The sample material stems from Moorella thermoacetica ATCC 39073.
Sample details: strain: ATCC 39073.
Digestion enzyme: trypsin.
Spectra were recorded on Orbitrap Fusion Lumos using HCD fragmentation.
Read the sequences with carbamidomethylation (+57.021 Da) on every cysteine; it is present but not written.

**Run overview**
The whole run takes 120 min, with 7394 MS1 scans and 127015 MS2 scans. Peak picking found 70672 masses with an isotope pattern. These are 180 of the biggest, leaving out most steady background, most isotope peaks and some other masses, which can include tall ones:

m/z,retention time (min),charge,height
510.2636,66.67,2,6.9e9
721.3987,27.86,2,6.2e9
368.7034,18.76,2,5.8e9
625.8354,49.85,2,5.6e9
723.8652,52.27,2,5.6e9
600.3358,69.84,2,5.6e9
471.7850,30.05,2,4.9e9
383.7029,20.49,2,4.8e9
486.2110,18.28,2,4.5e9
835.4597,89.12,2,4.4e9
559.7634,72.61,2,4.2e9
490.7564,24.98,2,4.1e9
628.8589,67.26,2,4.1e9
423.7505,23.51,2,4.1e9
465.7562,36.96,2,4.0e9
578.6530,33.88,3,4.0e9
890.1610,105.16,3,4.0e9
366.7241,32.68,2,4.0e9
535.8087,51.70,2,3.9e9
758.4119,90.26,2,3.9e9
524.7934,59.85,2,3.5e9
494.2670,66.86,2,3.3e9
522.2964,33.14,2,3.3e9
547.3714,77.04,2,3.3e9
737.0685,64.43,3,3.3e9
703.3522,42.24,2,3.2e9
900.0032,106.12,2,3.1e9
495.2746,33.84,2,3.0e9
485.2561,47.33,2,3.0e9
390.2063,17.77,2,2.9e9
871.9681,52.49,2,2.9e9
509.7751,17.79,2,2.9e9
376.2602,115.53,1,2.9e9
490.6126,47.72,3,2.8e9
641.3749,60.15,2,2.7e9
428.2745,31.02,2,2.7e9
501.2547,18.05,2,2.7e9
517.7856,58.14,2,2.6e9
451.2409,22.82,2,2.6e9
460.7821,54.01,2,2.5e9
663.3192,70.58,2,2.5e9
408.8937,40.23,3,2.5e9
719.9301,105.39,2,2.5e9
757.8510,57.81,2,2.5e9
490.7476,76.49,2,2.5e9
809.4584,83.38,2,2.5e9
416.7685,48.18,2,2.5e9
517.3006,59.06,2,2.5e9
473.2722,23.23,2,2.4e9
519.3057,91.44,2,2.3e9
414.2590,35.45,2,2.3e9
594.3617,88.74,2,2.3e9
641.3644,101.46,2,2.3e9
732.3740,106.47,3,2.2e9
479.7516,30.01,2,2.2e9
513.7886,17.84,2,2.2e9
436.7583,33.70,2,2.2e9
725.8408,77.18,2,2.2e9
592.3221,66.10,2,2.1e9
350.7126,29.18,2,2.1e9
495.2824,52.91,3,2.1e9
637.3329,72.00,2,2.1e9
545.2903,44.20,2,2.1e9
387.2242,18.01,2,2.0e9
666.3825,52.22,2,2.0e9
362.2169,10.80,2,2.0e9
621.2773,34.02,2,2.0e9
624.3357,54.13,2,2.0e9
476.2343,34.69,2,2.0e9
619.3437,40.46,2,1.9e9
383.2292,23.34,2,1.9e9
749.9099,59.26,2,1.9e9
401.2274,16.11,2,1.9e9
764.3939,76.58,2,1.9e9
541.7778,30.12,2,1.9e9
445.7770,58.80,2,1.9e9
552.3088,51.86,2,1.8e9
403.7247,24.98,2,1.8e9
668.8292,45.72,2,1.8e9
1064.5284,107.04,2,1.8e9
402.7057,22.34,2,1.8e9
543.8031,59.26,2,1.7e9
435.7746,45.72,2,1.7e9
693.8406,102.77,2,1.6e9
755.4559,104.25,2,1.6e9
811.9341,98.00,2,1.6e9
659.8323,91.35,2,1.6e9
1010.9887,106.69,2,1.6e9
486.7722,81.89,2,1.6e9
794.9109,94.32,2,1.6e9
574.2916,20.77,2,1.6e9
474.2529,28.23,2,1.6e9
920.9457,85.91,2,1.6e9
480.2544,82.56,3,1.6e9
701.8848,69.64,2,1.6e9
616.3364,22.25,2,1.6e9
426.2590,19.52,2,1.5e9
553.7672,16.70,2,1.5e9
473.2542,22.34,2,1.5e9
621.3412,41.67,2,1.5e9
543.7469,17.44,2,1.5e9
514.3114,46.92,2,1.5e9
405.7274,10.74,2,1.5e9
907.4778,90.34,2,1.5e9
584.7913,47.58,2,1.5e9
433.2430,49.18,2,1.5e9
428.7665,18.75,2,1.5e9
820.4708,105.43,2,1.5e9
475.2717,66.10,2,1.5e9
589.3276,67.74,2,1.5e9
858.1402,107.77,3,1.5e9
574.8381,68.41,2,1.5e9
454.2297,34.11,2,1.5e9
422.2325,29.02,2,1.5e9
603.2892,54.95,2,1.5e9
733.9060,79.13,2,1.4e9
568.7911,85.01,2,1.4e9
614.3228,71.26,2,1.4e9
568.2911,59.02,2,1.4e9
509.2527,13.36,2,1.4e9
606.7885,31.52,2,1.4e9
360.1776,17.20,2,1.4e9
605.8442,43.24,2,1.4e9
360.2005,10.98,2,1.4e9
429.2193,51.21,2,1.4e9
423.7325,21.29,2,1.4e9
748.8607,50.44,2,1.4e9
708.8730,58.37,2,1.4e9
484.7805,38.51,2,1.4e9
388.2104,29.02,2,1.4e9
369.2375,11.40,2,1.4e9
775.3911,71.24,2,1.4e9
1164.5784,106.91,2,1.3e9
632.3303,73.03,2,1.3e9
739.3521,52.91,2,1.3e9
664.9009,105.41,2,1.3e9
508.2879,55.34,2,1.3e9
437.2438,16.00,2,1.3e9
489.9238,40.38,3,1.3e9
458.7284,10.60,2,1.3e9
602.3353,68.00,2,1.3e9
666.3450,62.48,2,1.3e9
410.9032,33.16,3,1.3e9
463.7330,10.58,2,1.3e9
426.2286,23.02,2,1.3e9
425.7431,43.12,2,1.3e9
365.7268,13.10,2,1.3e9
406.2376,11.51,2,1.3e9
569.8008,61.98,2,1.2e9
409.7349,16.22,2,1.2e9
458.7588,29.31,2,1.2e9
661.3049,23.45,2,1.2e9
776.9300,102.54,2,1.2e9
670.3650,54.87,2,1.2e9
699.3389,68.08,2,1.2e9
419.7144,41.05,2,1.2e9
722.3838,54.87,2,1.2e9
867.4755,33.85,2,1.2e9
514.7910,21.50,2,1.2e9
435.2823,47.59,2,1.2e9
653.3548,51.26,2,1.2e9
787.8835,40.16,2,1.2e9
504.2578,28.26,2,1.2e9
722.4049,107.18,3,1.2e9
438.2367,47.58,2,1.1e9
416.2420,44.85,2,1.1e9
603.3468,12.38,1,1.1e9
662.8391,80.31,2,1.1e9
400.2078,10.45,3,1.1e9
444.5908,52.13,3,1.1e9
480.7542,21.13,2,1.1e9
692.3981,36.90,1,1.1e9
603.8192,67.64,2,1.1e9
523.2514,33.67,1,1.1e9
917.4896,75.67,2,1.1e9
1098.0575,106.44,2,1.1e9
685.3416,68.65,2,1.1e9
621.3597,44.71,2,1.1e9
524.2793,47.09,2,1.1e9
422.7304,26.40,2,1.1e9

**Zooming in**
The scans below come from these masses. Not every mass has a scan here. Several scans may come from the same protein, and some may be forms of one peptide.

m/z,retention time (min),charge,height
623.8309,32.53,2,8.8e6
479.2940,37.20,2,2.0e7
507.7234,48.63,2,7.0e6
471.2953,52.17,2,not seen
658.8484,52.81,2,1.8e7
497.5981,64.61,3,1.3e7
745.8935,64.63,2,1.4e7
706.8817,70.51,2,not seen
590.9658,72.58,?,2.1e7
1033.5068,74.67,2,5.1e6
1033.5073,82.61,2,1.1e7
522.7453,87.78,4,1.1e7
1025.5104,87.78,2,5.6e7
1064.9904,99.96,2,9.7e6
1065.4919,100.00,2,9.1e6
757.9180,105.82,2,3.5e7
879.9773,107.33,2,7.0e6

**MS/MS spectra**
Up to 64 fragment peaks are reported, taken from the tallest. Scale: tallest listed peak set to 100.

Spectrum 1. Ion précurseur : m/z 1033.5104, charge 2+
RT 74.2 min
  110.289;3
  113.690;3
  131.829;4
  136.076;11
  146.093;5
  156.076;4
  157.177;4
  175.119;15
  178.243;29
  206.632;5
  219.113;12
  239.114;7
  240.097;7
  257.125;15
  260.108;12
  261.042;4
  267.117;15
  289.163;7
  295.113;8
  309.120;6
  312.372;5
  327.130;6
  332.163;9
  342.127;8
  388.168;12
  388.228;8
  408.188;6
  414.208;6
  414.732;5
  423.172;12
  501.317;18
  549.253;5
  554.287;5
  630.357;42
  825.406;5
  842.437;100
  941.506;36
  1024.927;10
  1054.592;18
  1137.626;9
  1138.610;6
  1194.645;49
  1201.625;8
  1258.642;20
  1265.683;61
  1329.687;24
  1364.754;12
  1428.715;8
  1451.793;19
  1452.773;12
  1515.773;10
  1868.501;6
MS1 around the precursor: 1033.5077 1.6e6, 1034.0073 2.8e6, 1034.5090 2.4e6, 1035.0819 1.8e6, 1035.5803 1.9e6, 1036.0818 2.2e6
Peak assignments: y1 175.119, y2 289.163, y3 388.228, y4 501.317, y5 630.357, y7 842.437, y8 941.506, y9 1054.592, y10 1201.625, y11 1258.642, y12 1329.687, y14 1515.773, b2 295.113, b3 423.172, y7-NH3 825.406, y10-CH4SO 1137.626, y11-CH4SO 1194.645, y12-CH4SO 1265.683, y13-CH4SO 1364.754, y14-CH4SO 1451.793, a2 267.117, internal QQ 257.125, internal MQ 260.108, internal PDE 342.127, internal MQQ 388.168, Y immonium 136.076
ID: YMQQSVAGM(ox)IVPDEIVNR (0.99)
From: Methylenetetrahydrofolate reductase (Moth_1191, Q2RJ84)

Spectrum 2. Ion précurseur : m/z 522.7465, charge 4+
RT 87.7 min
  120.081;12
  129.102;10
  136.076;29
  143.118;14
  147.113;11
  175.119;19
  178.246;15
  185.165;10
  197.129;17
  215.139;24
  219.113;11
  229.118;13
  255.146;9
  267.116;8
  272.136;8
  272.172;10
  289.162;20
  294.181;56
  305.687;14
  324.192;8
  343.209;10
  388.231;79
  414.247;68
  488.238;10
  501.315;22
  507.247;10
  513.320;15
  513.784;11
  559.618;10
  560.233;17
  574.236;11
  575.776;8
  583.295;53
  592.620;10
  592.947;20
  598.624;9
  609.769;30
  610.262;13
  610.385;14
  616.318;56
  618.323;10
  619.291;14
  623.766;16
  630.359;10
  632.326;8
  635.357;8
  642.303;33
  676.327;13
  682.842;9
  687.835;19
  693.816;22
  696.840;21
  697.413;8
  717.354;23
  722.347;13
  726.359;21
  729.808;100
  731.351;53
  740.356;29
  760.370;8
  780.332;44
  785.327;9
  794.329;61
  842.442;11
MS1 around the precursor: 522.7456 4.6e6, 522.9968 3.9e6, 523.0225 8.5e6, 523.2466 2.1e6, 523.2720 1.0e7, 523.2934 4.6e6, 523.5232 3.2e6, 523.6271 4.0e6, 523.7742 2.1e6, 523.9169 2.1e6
Peak assignments: y1 175.119, y2 289.162, y3 388.231, y4 501.315, y5 630.359, y12^2 676.327, y2-NH3 272.136, y13-NH3^2 717.354, y14-H2O^2 760.370, a2 267.116, Y immonium 136.076
ID: YMQQSVAGMIVPDEIVNR plus a potassium ion in place of a proton (+37.956 Da), site not determined (0.40); another sequence or form (0.60)
From: Methylenetetrahydrofolate reductase (Moth_1191, Q2RJ84), if the peptide is right

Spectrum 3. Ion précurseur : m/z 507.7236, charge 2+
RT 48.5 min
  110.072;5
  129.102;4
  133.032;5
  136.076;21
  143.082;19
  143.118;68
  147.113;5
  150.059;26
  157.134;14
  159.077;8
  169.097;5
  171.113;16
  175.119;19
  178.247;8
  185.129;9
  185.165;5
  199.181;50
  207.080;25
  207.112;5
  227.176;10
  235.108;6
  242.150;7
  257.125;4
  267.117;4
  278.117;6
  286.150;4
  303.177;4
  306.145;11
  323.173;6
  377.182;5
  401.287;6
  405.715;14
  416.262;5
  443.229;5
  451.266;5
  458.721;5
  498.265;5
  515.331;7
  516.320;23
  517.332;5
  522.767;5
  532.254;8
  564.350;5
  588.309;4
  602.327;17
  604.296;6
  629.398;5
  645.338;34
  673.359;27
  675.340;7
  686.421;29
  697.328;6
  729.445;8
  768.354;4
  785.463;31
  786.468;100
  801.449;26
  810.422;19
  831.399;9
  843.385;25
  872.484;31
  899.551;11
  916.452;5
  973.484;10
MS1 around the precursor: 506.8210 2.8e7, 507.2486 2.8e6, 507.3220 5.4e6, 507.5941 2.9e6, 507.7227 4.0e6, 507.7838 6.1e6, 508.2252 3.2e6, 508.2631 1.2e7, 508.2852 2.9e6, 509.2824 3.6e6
Peak assignments: y1 150.059, y2 207.080, y3 278.117, y4 377.182, a2 267.117, Y immonium 136.076
ID: YMQQSVAGM (0.75); another sequence or form (0.25)
From: Methylenetetrahydrofolate reductase (Moth_1191, Q2RJ84), if the peptide is right

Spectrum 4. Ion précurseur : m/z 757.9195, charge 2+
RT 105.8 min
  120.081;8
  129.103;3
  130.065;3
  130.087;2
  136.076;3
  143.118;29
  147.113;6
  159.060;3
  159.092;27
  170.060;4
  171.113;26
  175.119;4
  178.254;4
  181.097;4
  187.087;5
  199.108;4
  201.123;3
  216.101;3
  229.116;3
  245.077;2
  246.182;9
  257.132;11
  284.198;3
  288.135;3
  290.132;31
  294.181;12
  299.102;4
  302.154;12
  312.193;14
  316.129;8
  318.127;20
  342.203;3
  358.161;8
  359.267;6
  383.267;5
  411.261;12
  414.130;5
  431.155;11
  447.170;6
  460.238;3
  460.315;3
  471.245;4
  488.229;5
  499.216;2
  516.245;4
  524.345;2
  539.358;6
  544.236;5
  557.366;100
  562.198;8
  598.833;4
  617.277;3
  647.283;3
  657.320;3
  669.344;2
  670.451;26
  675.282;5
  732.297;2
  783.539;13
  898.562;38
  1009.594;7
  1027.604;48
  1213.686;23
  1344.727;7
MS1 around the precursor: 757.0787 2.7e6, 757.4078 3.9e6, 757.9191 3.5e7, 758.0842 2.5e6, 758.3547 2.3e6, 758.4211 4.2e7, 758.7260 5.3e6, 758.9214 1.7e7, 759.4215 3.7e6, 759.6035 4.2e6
Peak assignments: y1 147.113, y2 246.182, y3 359.267, y4 460.315, y5 557.366, y6 670.451, y7 783.539, y8 898.562, y9 1027.604, y10 1213.686, y11 1344.727, b2 171.113, b3 302.154, b4 488.229, b5 617.277, b6 732.297, y1-H2O 129.103, y1-NH3 130.087, y5-H2O 539.358, y7-H2O^2 383.267, y9-H2O 1009.594, y10-NH3^2 598.833, a2 143.118, a4 460.238, internal PT-H2O 181.097, internal PT 199.108, internal ED 245.077, internal WE-CO 288.135, internal MW-CO 290.132, internal IPT-H2O 294.181, internal IPT 312.193, internal WE 316.129, internal MW 318.127, internal DII 342.203, internal EDI 358.161, internal PTIV 411.261, internal WED 431.155, internal MWE 447.170, internal EDII 471.245, internal MWED 562.198, W immonium 159.092
ID: AVMWEDIIPTIVK (0.99)
From: Methylenetetrahydrofolate reductase (Moth_1191, Q2RJ84)

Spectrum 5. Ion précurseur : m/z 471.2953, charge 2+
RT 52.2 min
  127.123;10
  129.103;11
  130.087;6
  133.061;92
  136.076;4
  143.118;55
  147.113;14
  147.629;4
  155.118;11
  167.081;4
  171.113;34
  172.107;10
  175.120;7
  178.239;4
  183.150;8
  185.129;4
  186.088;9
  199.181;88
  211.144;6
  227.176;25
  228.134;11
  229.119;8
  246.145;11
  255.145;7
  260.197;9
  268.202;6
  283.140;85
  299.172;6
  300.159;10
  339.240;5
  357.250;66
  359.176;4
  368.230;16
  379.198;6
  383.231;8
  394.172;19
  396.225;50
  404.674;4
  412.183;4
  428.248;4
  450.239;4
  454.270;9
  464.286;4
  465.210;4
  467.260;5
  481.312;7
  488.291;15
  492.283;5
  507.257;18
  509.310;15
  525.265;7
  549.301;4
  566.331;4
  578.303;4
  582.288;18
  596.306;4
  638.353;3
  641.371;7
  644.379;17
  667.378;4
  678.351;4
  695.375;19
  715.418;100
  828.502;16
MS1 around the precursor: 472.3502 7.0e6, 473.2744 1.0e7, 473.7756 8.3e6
Peak assignments: y1 147.113, y2 260.197, y3 357.250, y4 488.291, y6 644.379, y7 715.418, y8 828.502, b2 227.176, y1-H2O 129.103, y1-NH3 130.087, y3-H2O 339.240, a2 199.181, internal AGV 228.134, internal AGVM 359.176
ID: IIAGVMPLK (0.99)
From: Methylenetetrahydrofolate reductase (Moth_1191, Q2RJ84)

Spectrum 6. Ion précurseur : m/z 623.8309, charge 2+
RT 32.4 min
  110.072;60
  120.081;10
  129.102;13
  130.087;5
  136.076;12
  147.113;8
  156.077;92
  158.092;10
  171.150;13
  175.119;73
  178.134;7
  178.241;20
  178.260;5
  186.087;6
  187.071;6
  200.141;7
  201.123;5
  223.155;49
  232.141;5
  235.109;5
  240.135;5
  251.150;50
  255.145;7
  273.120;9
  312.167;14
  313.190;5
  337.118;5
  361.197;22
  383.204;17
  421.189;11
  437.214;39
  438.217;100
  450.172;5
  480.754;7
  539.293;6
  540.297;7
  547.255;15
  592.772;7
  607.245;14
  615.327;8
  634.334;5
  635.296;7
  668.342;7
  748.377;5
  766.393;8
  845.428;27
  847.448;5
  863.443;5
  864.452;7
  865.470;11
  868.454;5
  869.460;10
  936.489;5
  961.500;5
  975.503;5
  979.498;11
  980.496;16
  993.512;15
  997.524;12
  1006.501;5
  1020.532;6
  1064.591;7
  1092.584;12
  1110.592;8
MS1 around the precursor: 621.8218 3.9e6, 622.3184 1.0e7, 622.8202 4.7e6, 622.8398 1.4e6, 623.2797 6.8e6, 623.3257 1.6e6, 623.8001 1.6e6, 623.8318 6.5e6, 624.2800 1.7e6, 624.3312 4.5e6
Peak assignments: y1 156.077, y2 255.145, y3 312.167, y4 383.204, y6 539.293, y7 668.342, y9 868.454, b2 251.150, b8 864.452, b3-H2O 361.197, a2 223.155, H immonium 110.072
ID: HLQSIEGVAGVH (0.99)
From: Methylenetetrahydrofolate reductase (Moth_1191, Q2RJ84)

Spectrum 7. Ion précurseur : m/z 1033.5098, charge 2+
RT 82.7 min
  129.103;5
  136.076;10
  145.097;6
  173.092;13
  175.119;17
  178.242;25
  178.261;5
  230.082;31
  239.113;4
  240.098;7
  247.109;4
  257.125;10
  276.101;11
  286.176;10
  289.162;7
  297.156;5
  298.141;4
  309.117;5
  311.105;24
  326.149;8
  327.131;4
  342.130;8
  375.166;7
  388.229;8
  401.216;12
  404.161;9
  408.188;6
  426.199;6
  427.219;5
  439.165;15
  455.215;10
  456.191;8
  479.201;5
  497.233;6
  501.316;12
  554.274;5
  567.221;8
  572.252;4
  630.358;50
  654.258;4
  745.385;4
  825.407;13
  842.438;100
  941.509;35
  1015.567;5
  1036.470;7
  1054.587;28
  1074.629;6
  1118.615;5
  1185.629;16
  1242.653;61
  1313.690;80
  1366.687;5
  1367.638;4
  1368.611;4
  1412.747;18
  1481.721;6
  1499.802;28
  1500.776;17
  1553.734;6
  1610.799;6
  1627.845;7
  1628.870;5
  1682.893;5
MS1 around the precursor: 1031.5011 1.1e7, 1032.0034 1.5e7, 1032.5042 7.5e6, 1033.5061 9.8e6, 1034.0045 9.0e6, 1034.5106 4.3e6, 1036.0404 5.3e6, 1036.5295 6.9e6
Same precursor as scan 1, but 8 min later. A modification may sit on another residue here, which would move the fragments between the two sites. Recurring here: that scan's y1, y2, y3, y4, y5, y7, y8 and y9.
Peak assignments: y1 175.119, y2 289.162, y3 388.229, y4 501.316, y5 630.358, y6 745.385, y7 842.438, y8 941.509, y9 1054.587, y10 1185.629, y11 1242.653, y12 1313.690, y13 1412.747, y14 1499.802, y15 1627.845, b2 311.105, b3 439.165, b4 567.221, b5 654.258, y7-NH3 825.407, b2-CH4SO 247.109, b3-CH4SO 375.166, internal QQ 257.125, internal M(ox)Q 276.101, internal PDE 342.130, internal M(ox)QQ 404.161, internal PDEI 455.215, Y immonium 136.076
ID: YM(ox)QQSVAGMIVPDEIVNR (0.99)
From: Methylenetetrahydrofolate reductase (Moth_1191, Q2RJ84)

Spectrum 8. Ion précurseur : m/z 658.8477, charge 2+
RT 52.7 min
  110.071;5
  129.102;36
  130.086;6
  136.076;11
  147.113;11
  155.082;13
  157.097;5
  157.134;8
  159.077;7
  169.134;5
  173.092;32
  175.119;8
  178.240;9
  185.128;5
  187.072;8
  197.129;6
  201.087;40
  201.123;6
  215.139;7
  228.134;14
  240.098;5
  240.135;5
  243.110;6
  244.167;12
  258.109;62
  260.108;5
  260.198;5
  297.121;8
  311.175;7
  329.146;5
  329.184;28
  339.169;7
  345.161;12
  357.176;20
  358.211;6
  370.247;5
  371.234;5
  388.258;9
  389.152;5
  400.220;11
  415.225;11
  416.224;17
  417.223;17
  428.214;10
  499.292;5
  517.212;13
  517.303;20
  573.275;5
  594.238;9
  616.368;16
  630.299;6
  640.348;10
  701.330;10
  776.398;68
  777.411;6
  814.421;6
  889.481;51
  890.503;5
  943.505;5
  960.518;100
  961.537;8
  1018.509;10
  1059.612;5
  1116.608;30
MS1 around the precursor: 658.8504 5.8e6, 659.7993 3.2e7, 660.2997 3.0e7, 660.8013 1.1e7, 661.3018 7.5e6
Peak assignments: y1 147.113, y2 260.198, y3 388.258, y4 517.303, y5 616.368, y6 776.398, y7 889.481, y8 960.518, y10 1116.608, b2 201.087, b3 258.109, b4 357.176, b5 428.214, b7 701.330, y1-H2O 129.102, y1-NH3 130.086, y3-H2O 370.247, y3-NH3 371.234, y4-H2O 499.292, b3-H2O 240.098, b4-H2O 339.169, a2 173.092, a4 329.184, a5 400.220, internal GV 157.097, internal AI-CO 157.134, internal EG-CO 159.077, internal AI 185.128, internal EG 187.072, internal GVA 228.134, internal CV 260.108, internal AIC 345.161, internal CVE 389.152
ID: AEGVAICVEQIK (0.99)
From: Methylenetetrahydrofolate reductase (Moth_1191, Q2RJ84)

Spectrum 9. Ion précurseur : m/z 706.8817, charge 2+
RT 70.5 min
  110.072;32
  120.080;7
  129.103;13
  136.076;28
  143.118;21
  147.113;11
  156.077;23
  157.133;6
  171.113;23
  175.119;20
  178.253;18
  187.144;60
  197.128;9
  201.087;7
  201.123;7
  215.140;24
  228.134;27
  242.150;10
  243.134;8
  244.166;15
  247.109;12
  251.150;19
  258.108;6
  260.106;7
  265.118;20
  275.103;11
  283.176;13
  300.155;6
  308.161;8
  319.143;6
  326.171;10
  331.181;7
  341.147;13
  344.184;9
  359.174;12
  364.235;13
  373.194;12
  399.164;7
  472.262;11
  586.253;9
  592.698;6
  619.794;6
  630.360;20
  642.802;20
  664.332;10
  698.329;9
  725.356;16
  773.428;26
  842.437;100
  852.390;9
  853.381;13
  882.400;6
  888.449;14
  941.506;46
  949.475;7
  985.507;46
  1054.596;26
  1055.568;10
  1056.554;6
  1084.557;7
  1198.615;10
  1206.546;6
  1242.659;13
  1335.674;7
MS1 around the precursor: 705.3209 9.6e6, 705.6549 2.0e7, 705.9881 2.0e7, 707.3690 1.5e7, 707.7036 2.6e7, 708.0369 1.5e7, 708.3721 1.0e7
Relative to scan 7, the neutral mass is about 653.26 Da lighter. Recurring here: scan 7's y1, y5, y7, y8, y9 and y11.
Peak assignments: y1 175.119, y5 630.360, y6^2 373.194, y7 842.437, y8 941.506, y9 1054.596, y11 1242.659, b2 171.113, b3 228.134, b4 359.174, b5 472.262, a2 143.118, a4 331.181, internal AGM 260.106
ID: VAGMIVPDEIVNR (0.99)
From: Methylenetetrahydrofolate reductase (Moth_1191, Q2RJ84)

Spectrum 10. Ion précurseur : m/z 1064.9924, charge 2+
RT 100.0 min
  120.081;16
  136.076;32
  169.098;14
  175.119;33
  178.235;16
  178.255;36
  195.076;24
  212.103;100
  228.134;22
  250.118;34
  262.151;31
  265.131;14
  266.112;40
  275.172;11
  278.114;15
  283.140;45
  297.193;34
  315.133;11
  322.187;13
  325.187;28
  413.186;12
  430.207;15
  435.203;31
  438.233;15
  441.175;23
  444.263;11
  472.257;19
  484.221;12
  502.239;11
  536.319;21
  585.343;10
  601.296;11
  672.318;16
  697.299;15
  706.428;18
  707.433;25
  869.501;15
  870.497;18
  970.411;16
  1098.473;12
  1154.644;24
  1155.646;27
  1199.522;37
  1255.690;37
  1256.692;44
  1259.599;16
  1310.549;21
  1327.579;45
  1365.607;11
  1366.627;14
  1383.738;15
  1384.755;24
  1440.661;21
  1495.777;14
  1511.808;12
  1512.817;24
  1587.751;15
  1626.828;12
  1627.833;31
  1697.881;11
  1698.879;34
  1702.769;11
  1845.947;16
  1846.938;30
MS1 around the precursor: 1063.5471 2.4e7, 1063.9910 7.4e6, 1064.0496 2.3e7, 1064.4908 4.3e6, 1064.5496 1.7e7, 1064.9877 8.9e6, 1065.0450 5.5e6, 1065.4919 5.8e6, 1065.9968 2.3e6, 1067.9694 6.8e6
Peak assignments: y1 175.119, y3 435.203, y5 697.299, y7 970.411, y8 1098.473, y9 1199.522, y10 1327.579, y11 1440.661, y13 1702.769, b2 228.134, y10-NH3 1310.549, internal AGAD 315.133, F immonium 120.081
ID: INAGADFIQTQCIFDMER (0.99)
From: Methylenetetrahydrofolate reductase (Moth_1191, Q2RJ84)
Probable second peptide in the scan: NPAFADQQTGNLYGITIFR/2 at m/z 1063.54, with b2 212.103, b3 283.140, y2 322.187, b4 430.207, y4 536.319, y6 706.428

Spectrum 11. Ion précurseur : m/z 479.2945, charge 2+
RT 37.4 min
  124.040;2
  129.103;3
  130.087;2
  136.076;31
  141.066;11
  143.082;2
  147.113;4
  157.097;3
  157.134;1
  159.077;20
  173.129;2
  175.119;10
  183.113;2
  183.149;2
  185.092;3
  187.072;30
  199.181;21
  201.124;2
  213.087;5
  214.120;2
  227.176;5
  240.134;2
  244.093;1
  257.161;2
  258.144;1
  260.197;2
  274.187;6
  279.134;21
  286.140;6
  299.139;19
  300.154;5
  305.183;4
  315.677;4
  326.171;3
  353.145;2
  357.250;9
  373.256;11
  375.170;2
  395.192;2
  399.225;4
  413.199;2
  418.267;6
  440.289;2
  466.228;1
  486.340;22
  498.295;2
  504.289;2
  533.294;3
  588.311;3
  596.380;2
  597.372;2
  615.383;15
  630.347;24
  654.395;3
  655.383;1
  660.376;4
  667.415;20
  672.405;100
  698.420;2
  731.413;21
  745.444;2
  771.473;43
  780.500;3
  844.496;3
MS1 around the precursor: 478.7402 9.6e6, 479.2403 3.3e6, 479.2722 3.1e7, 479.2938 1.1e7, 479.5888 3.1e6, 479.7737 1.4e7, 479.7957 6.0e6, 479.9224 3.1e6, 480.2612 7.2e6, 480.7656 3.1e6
Compared with scan 5, this peptide measures about 16.00 Da heavier. Recurring here: scan 5's b2, y1, y2 and y3. Shifted by that mass: that scan's y4 to 504.289, y6 to 660.376, y7 to 731.413, y8 to 844.496.
Peak assignments: y1 147.113, y2 260.197, y3 357.250, y4 504.289, y6 660.376, y7 731.413, y8 844.496, b2 227.176, y1-H2O 129.103, y1-NH3 130.087, y4-CH4SO 440.289, y6-CH4SO 596.380, y7-CH4SO 667.415, y8-CH4SO 780.500, a2 199.181
ID: IIAGVM(ox)PLK (0.90)
From: Methylenetetrahydrofolate reductase (Moth_1191, Q2RJ84)
Probable second peptide in the scan: GEVGELVVR/2 at m/z 479.27, with y1 175.119, b2 187.072, y2 274.187, b3 286.140, y3 373.256, y4 486.340, y5 615.383, y6 672.405, y7 771.473

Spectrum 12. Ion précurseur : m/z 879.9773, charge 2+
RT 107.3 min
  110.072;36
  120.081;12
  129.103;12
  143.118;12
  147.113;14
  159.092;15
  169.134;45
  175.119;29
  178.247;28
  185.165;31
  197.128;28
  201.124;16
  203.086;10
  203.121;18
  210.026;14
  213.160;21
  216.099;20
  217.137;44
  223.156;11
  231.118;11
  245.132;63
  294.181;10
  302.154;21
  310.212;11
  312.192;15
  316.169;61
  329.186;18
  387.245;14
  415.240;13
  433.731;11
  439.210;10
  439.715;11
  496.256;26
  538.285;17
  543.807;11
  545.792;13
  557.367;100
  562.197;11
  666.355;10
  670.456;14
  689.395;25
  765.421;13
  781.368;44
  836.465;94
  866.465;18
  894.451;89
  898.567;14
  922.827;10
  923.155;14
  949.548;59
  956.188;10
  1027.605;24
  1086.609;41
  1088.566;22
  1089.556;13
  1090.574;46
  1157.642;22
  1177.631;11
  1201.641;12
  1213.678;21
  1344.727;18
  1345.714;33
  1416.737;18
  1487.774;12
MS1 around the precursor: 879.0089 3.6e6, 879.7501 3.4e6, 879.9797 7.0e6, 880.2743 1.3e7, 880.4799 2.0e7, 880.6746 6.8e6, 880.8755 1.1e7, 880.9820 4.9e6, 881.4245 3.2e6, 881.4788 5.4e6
Relative to scan 4, the neutral mass is about 244.12 Da heavier. Shared peaks include that scan's y1, y5, y6, y8, y9, y10 and y11. Moved by the same mass: that scan's b2 to 415.240 (b4 here).
Peak assignments: y1 147.113, y5 557.367, y6 670.456, y8 898.567, y9 1027.605, y10 1213.678, y11 1344.727, b2 245.132, b3 316.169, b4 415.240, y1-H2O 129.103, a2 217.137, a4 387.245, internal IPT-H2O 294.181, internal MAV 302.154, internal IPT 312.192, internal MWED 562.197, W immonium 159.092
ID: IMAVMWEDIIPTIVK (0.99)
From: Methylenetetrahydrofolate reductase (Moth_1191, Q2RJ84)

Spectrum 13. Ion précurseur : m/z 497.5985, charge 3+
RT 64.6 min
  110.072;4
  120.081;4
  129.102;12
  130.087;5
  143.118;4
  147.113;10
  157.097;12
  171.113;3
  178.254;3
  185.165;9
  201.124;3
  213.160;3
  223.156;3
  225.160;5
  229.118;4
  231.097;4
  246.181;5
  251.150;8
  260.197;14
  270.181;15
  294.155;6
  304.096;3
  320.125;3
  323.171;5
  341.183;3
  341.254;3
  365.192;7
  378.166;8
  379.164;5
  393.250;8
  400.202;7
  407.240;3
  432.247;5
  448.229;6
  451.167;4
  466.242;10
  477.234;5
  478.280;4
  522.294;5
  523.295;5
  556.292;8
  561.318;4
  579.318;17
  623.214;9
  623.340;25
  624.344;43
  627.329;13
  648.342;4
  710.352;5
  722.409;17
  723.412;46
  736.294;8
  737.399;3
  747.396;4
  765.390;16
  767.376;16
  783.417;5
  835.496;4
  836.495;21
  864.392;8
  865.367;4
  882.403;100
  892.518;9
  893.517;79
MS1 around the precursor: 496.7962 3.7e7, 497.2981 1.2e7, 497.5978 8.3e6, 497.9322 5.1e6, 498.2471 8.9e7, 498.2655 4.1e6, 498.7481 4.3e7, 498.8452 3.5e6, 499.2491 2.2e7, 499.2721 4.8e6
Against scan 6, the neutral mass is about 244.13 Da heavier. Recurring here: that scan's b2. Shifted by that mass: scan 6's y1 to 400.202 (y3 here), y3 to 556.292 (y5 here), y4 to 627.329 (y6 here), y6 to 783.417 (y8 here).
Peak assignments: y3 400.202, y5 556.292, y6 627.329, y8 783.417, b2 251.150, b4 466.242, b7 765.390, b4-H2O 448.229, b5-H2O 561.318, a2 223.156, a7 737.399, H immonium 110.072
ID: HLQSIEGVAGVHIM (0.90)
From: Methylenetetrahydrofolate reductase (Moth_1191, Q2RJ84)

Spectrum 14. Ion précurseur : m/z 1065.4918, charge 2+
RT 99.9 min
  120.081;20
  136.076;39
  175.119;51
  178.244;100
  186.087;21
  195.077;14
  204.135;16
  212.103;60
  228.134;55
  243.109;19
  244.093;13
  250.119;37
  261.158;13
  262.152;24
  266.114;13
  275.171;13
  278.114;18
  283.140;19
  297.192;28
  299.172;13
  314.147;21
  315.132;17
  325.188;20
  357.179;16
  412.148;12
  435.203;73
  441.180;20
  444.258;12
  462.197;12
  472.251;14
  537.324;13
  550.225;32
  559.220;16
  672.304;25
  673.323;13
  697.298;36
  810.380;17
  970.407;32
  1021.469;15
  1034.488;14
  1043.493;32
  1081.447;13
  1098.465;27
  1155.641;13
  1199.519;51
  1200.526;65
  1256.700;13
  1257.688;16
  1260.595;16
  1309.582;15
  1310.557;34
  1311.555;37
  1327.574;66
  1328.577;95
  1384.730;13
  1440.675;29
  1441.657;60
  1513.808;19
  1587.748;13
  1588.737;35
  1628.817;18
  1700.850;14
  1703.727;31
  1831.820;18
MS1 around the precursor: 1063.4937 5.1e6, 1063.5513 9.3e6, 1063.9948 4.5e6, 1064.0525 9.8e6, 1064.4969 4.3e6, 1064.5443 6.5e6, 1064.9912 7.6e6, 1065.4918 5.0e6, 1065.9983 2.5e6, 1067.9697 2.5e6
Peak assignments: y1 175.119, y3 435.203, y4 550.225, y5 697.298, y6 810.380, y7 970.407, y8 1098.465, y9 1199.519, y10 1327.574, y11 1440.675, y12 1587.748, b2 228.134, b3 299.172, y8-NH3 1081.447, y10-H2O 1309.582, y10-NH3 1310.557, b7-NH3 672.304, internal NAG 243.109, internal GAD 244.093, internal NAGA 314.147, internal AGAD 315.132, F immonium 120.081, y9 iso1 1200.526, y10-NH3 iso1 1311.555, y10 iso1 1328.577
ID: INAGADFIQTQCIFDMER as its M+1 isotope (0.60); INAGADFIQ(deam)TQCIFDMER (0.15); another sequence or form (0.25)
The 1 Da shift has two readings: isotope or deamidation.
From: Methylenetetrahydrofolate reductase (Moth_1191, Q2RJ84), if the peptide is right

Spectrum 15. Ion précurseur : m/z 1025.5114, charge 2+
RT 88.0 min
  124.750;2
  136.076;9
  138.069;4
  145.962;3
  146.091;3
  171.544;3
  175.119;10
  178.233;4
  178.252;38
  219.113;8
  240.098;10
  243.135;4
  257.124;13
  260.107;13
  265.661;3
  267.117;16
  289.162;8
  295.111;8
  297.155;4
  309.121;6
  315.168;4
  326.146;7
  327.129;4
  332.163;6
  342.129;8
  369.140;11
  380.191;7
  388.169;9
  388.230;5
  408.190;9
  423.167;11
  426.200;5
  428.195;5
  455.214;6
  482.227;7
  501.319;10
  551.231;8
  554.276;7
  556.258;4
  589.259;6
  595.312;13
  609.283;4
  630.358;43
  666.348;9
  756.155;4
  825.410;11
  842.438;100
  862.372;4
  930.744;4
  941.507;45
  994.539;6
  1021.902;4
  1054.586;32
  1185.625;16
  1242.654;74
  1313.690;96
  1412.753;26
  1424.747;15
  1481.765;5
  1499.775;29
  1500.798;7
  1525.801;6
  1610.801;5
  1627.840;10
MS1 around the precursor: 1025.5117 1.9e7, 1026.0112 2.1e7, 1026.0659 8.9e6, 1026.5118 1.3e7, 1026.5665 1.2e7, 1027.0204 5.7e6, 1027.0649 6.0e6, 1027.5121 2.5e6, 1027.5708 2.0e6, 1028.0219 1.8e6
Against scan 7, the neutral mass is about 16.00 Da lighter. Recurring here: that scan's y8, y9, y10, y11, y12, y13, y14 and y15. Moved by the same mass: that scan's b2 to 295.111, b3 to 423.167, b4 to 551.231.
Peak assignments: y1 175.119, y2 289.162, y3 388.230, y4 501.319, y5 630.358, y7 842.438, y8 941.507, y9 1054.586, y10 1185.625, y11 1242.654, y12 1313.690, y13 1412.753, y14 1499.775, y15 1627.840, b2 295.111, b3 423.167, b4 551.231, y7-NH3 825.410, y14-H2O 1481.765, y15-NH3 1610.801, a2 267.117, internal EI 243.135, internal QQ 257.124, internal MQ 260.107, internal QSV-H2O 297.155, internal QSV 315.168, internal PDE 342.129, internal PDEI 455.214, Y immonium 136.076
ID: YMQQSVAGMIVPDEIVNR (0.99)
From: Methylenetetrahydrofolate reductase (Moth_1191, Q2RJ84)

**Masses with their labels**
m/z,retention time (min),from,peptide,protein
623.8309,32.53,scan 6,HLQSIEGVAGVH,Methylenetetrahydrofolate reductase (Q2RJ84)
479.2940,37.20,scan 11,IIAGVM(ox)PLK,Methylenetetrahydrofolate reductase (Q2RJ84)
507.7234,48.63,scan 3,YMQQSVAGM (uncertain),"Methylenetetrahydrofolate reductase (Q2RJ84), if the peptide is right"
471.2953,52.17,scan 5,IIAGVMPLK,Methylenetetrahydrofolate reductase (Q2RJ84)
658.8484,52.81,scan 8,AEGVAICVEQIK,Methylenetetrahydrofolate reductase (Q2RJ84)
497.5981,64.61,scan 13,HLQSIEGVAGVHIM,Methylenetetrahydrofolate reductase (Q2RJ84)
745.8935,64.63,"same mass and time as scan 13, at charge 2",HLQSIEGVAGVHIM,Methylenetetrahydrofolate reductase (Q2RJ84)
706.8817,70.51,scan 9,VAGMIVPDEIVNR,Methylenetetrahydrofolate reductase (Q2RJ84)
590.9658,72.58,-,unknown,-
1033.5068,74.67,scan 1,YMQQSVAGM(ox)IVPDEIVNR,Methylenetetrahydrofolate reductase (Q2RJ84)
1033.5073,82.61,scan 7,YM(ox)QQSVAGMIVPDEIVNR,Methylenetetrahydrofolate reductase (Q2RJ84)
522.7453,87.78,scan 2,"YMQQSVAGMIVPDEIVNR and a potassium ion in place of a proton (+37.956 Da), position not fixed by the fragments (only a guess)","Methylenetetrahydrofolate reductase (Q2RJ84), if the peptide is right"
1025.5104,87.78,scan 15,YMQQSVAGMIVPDEIVNR,Methylenetetrahydrofolate reductase (Q2RJ84)
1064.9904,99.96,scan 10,INAGADFIQTQCIFDMER,Methylenetetrahydrofolate reductase (Q2RJ84)
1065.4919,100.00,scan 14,INAGADFIQTQCIFDMER as its M+1 isotope (uncertain),"Methylenetetrahydrofolate reductase (Q2RJ84), if the peptide is right"
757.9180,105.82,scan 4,AVMWEDIIPTIVK,Methylenetetrahydrofolate reductase (Q2RJ84)
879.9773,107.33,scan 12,IMAVMWEDIIPTIVK,Methylenetetrahydrofolate reductase (Q2RJ84)

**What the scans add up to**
- Scans 1, 4, 5, 6, 7, 8, 9, 10, 11, 12, 13 and 15: 9 peptides of Methylenetetrahydrofolate reductase (Moth_1191, Q2RJ84). These scans cover residues 180-197, 216-224, 231-248 and 257-295 of its 306 residues. Scans 2, 3 and 14 may belong here too.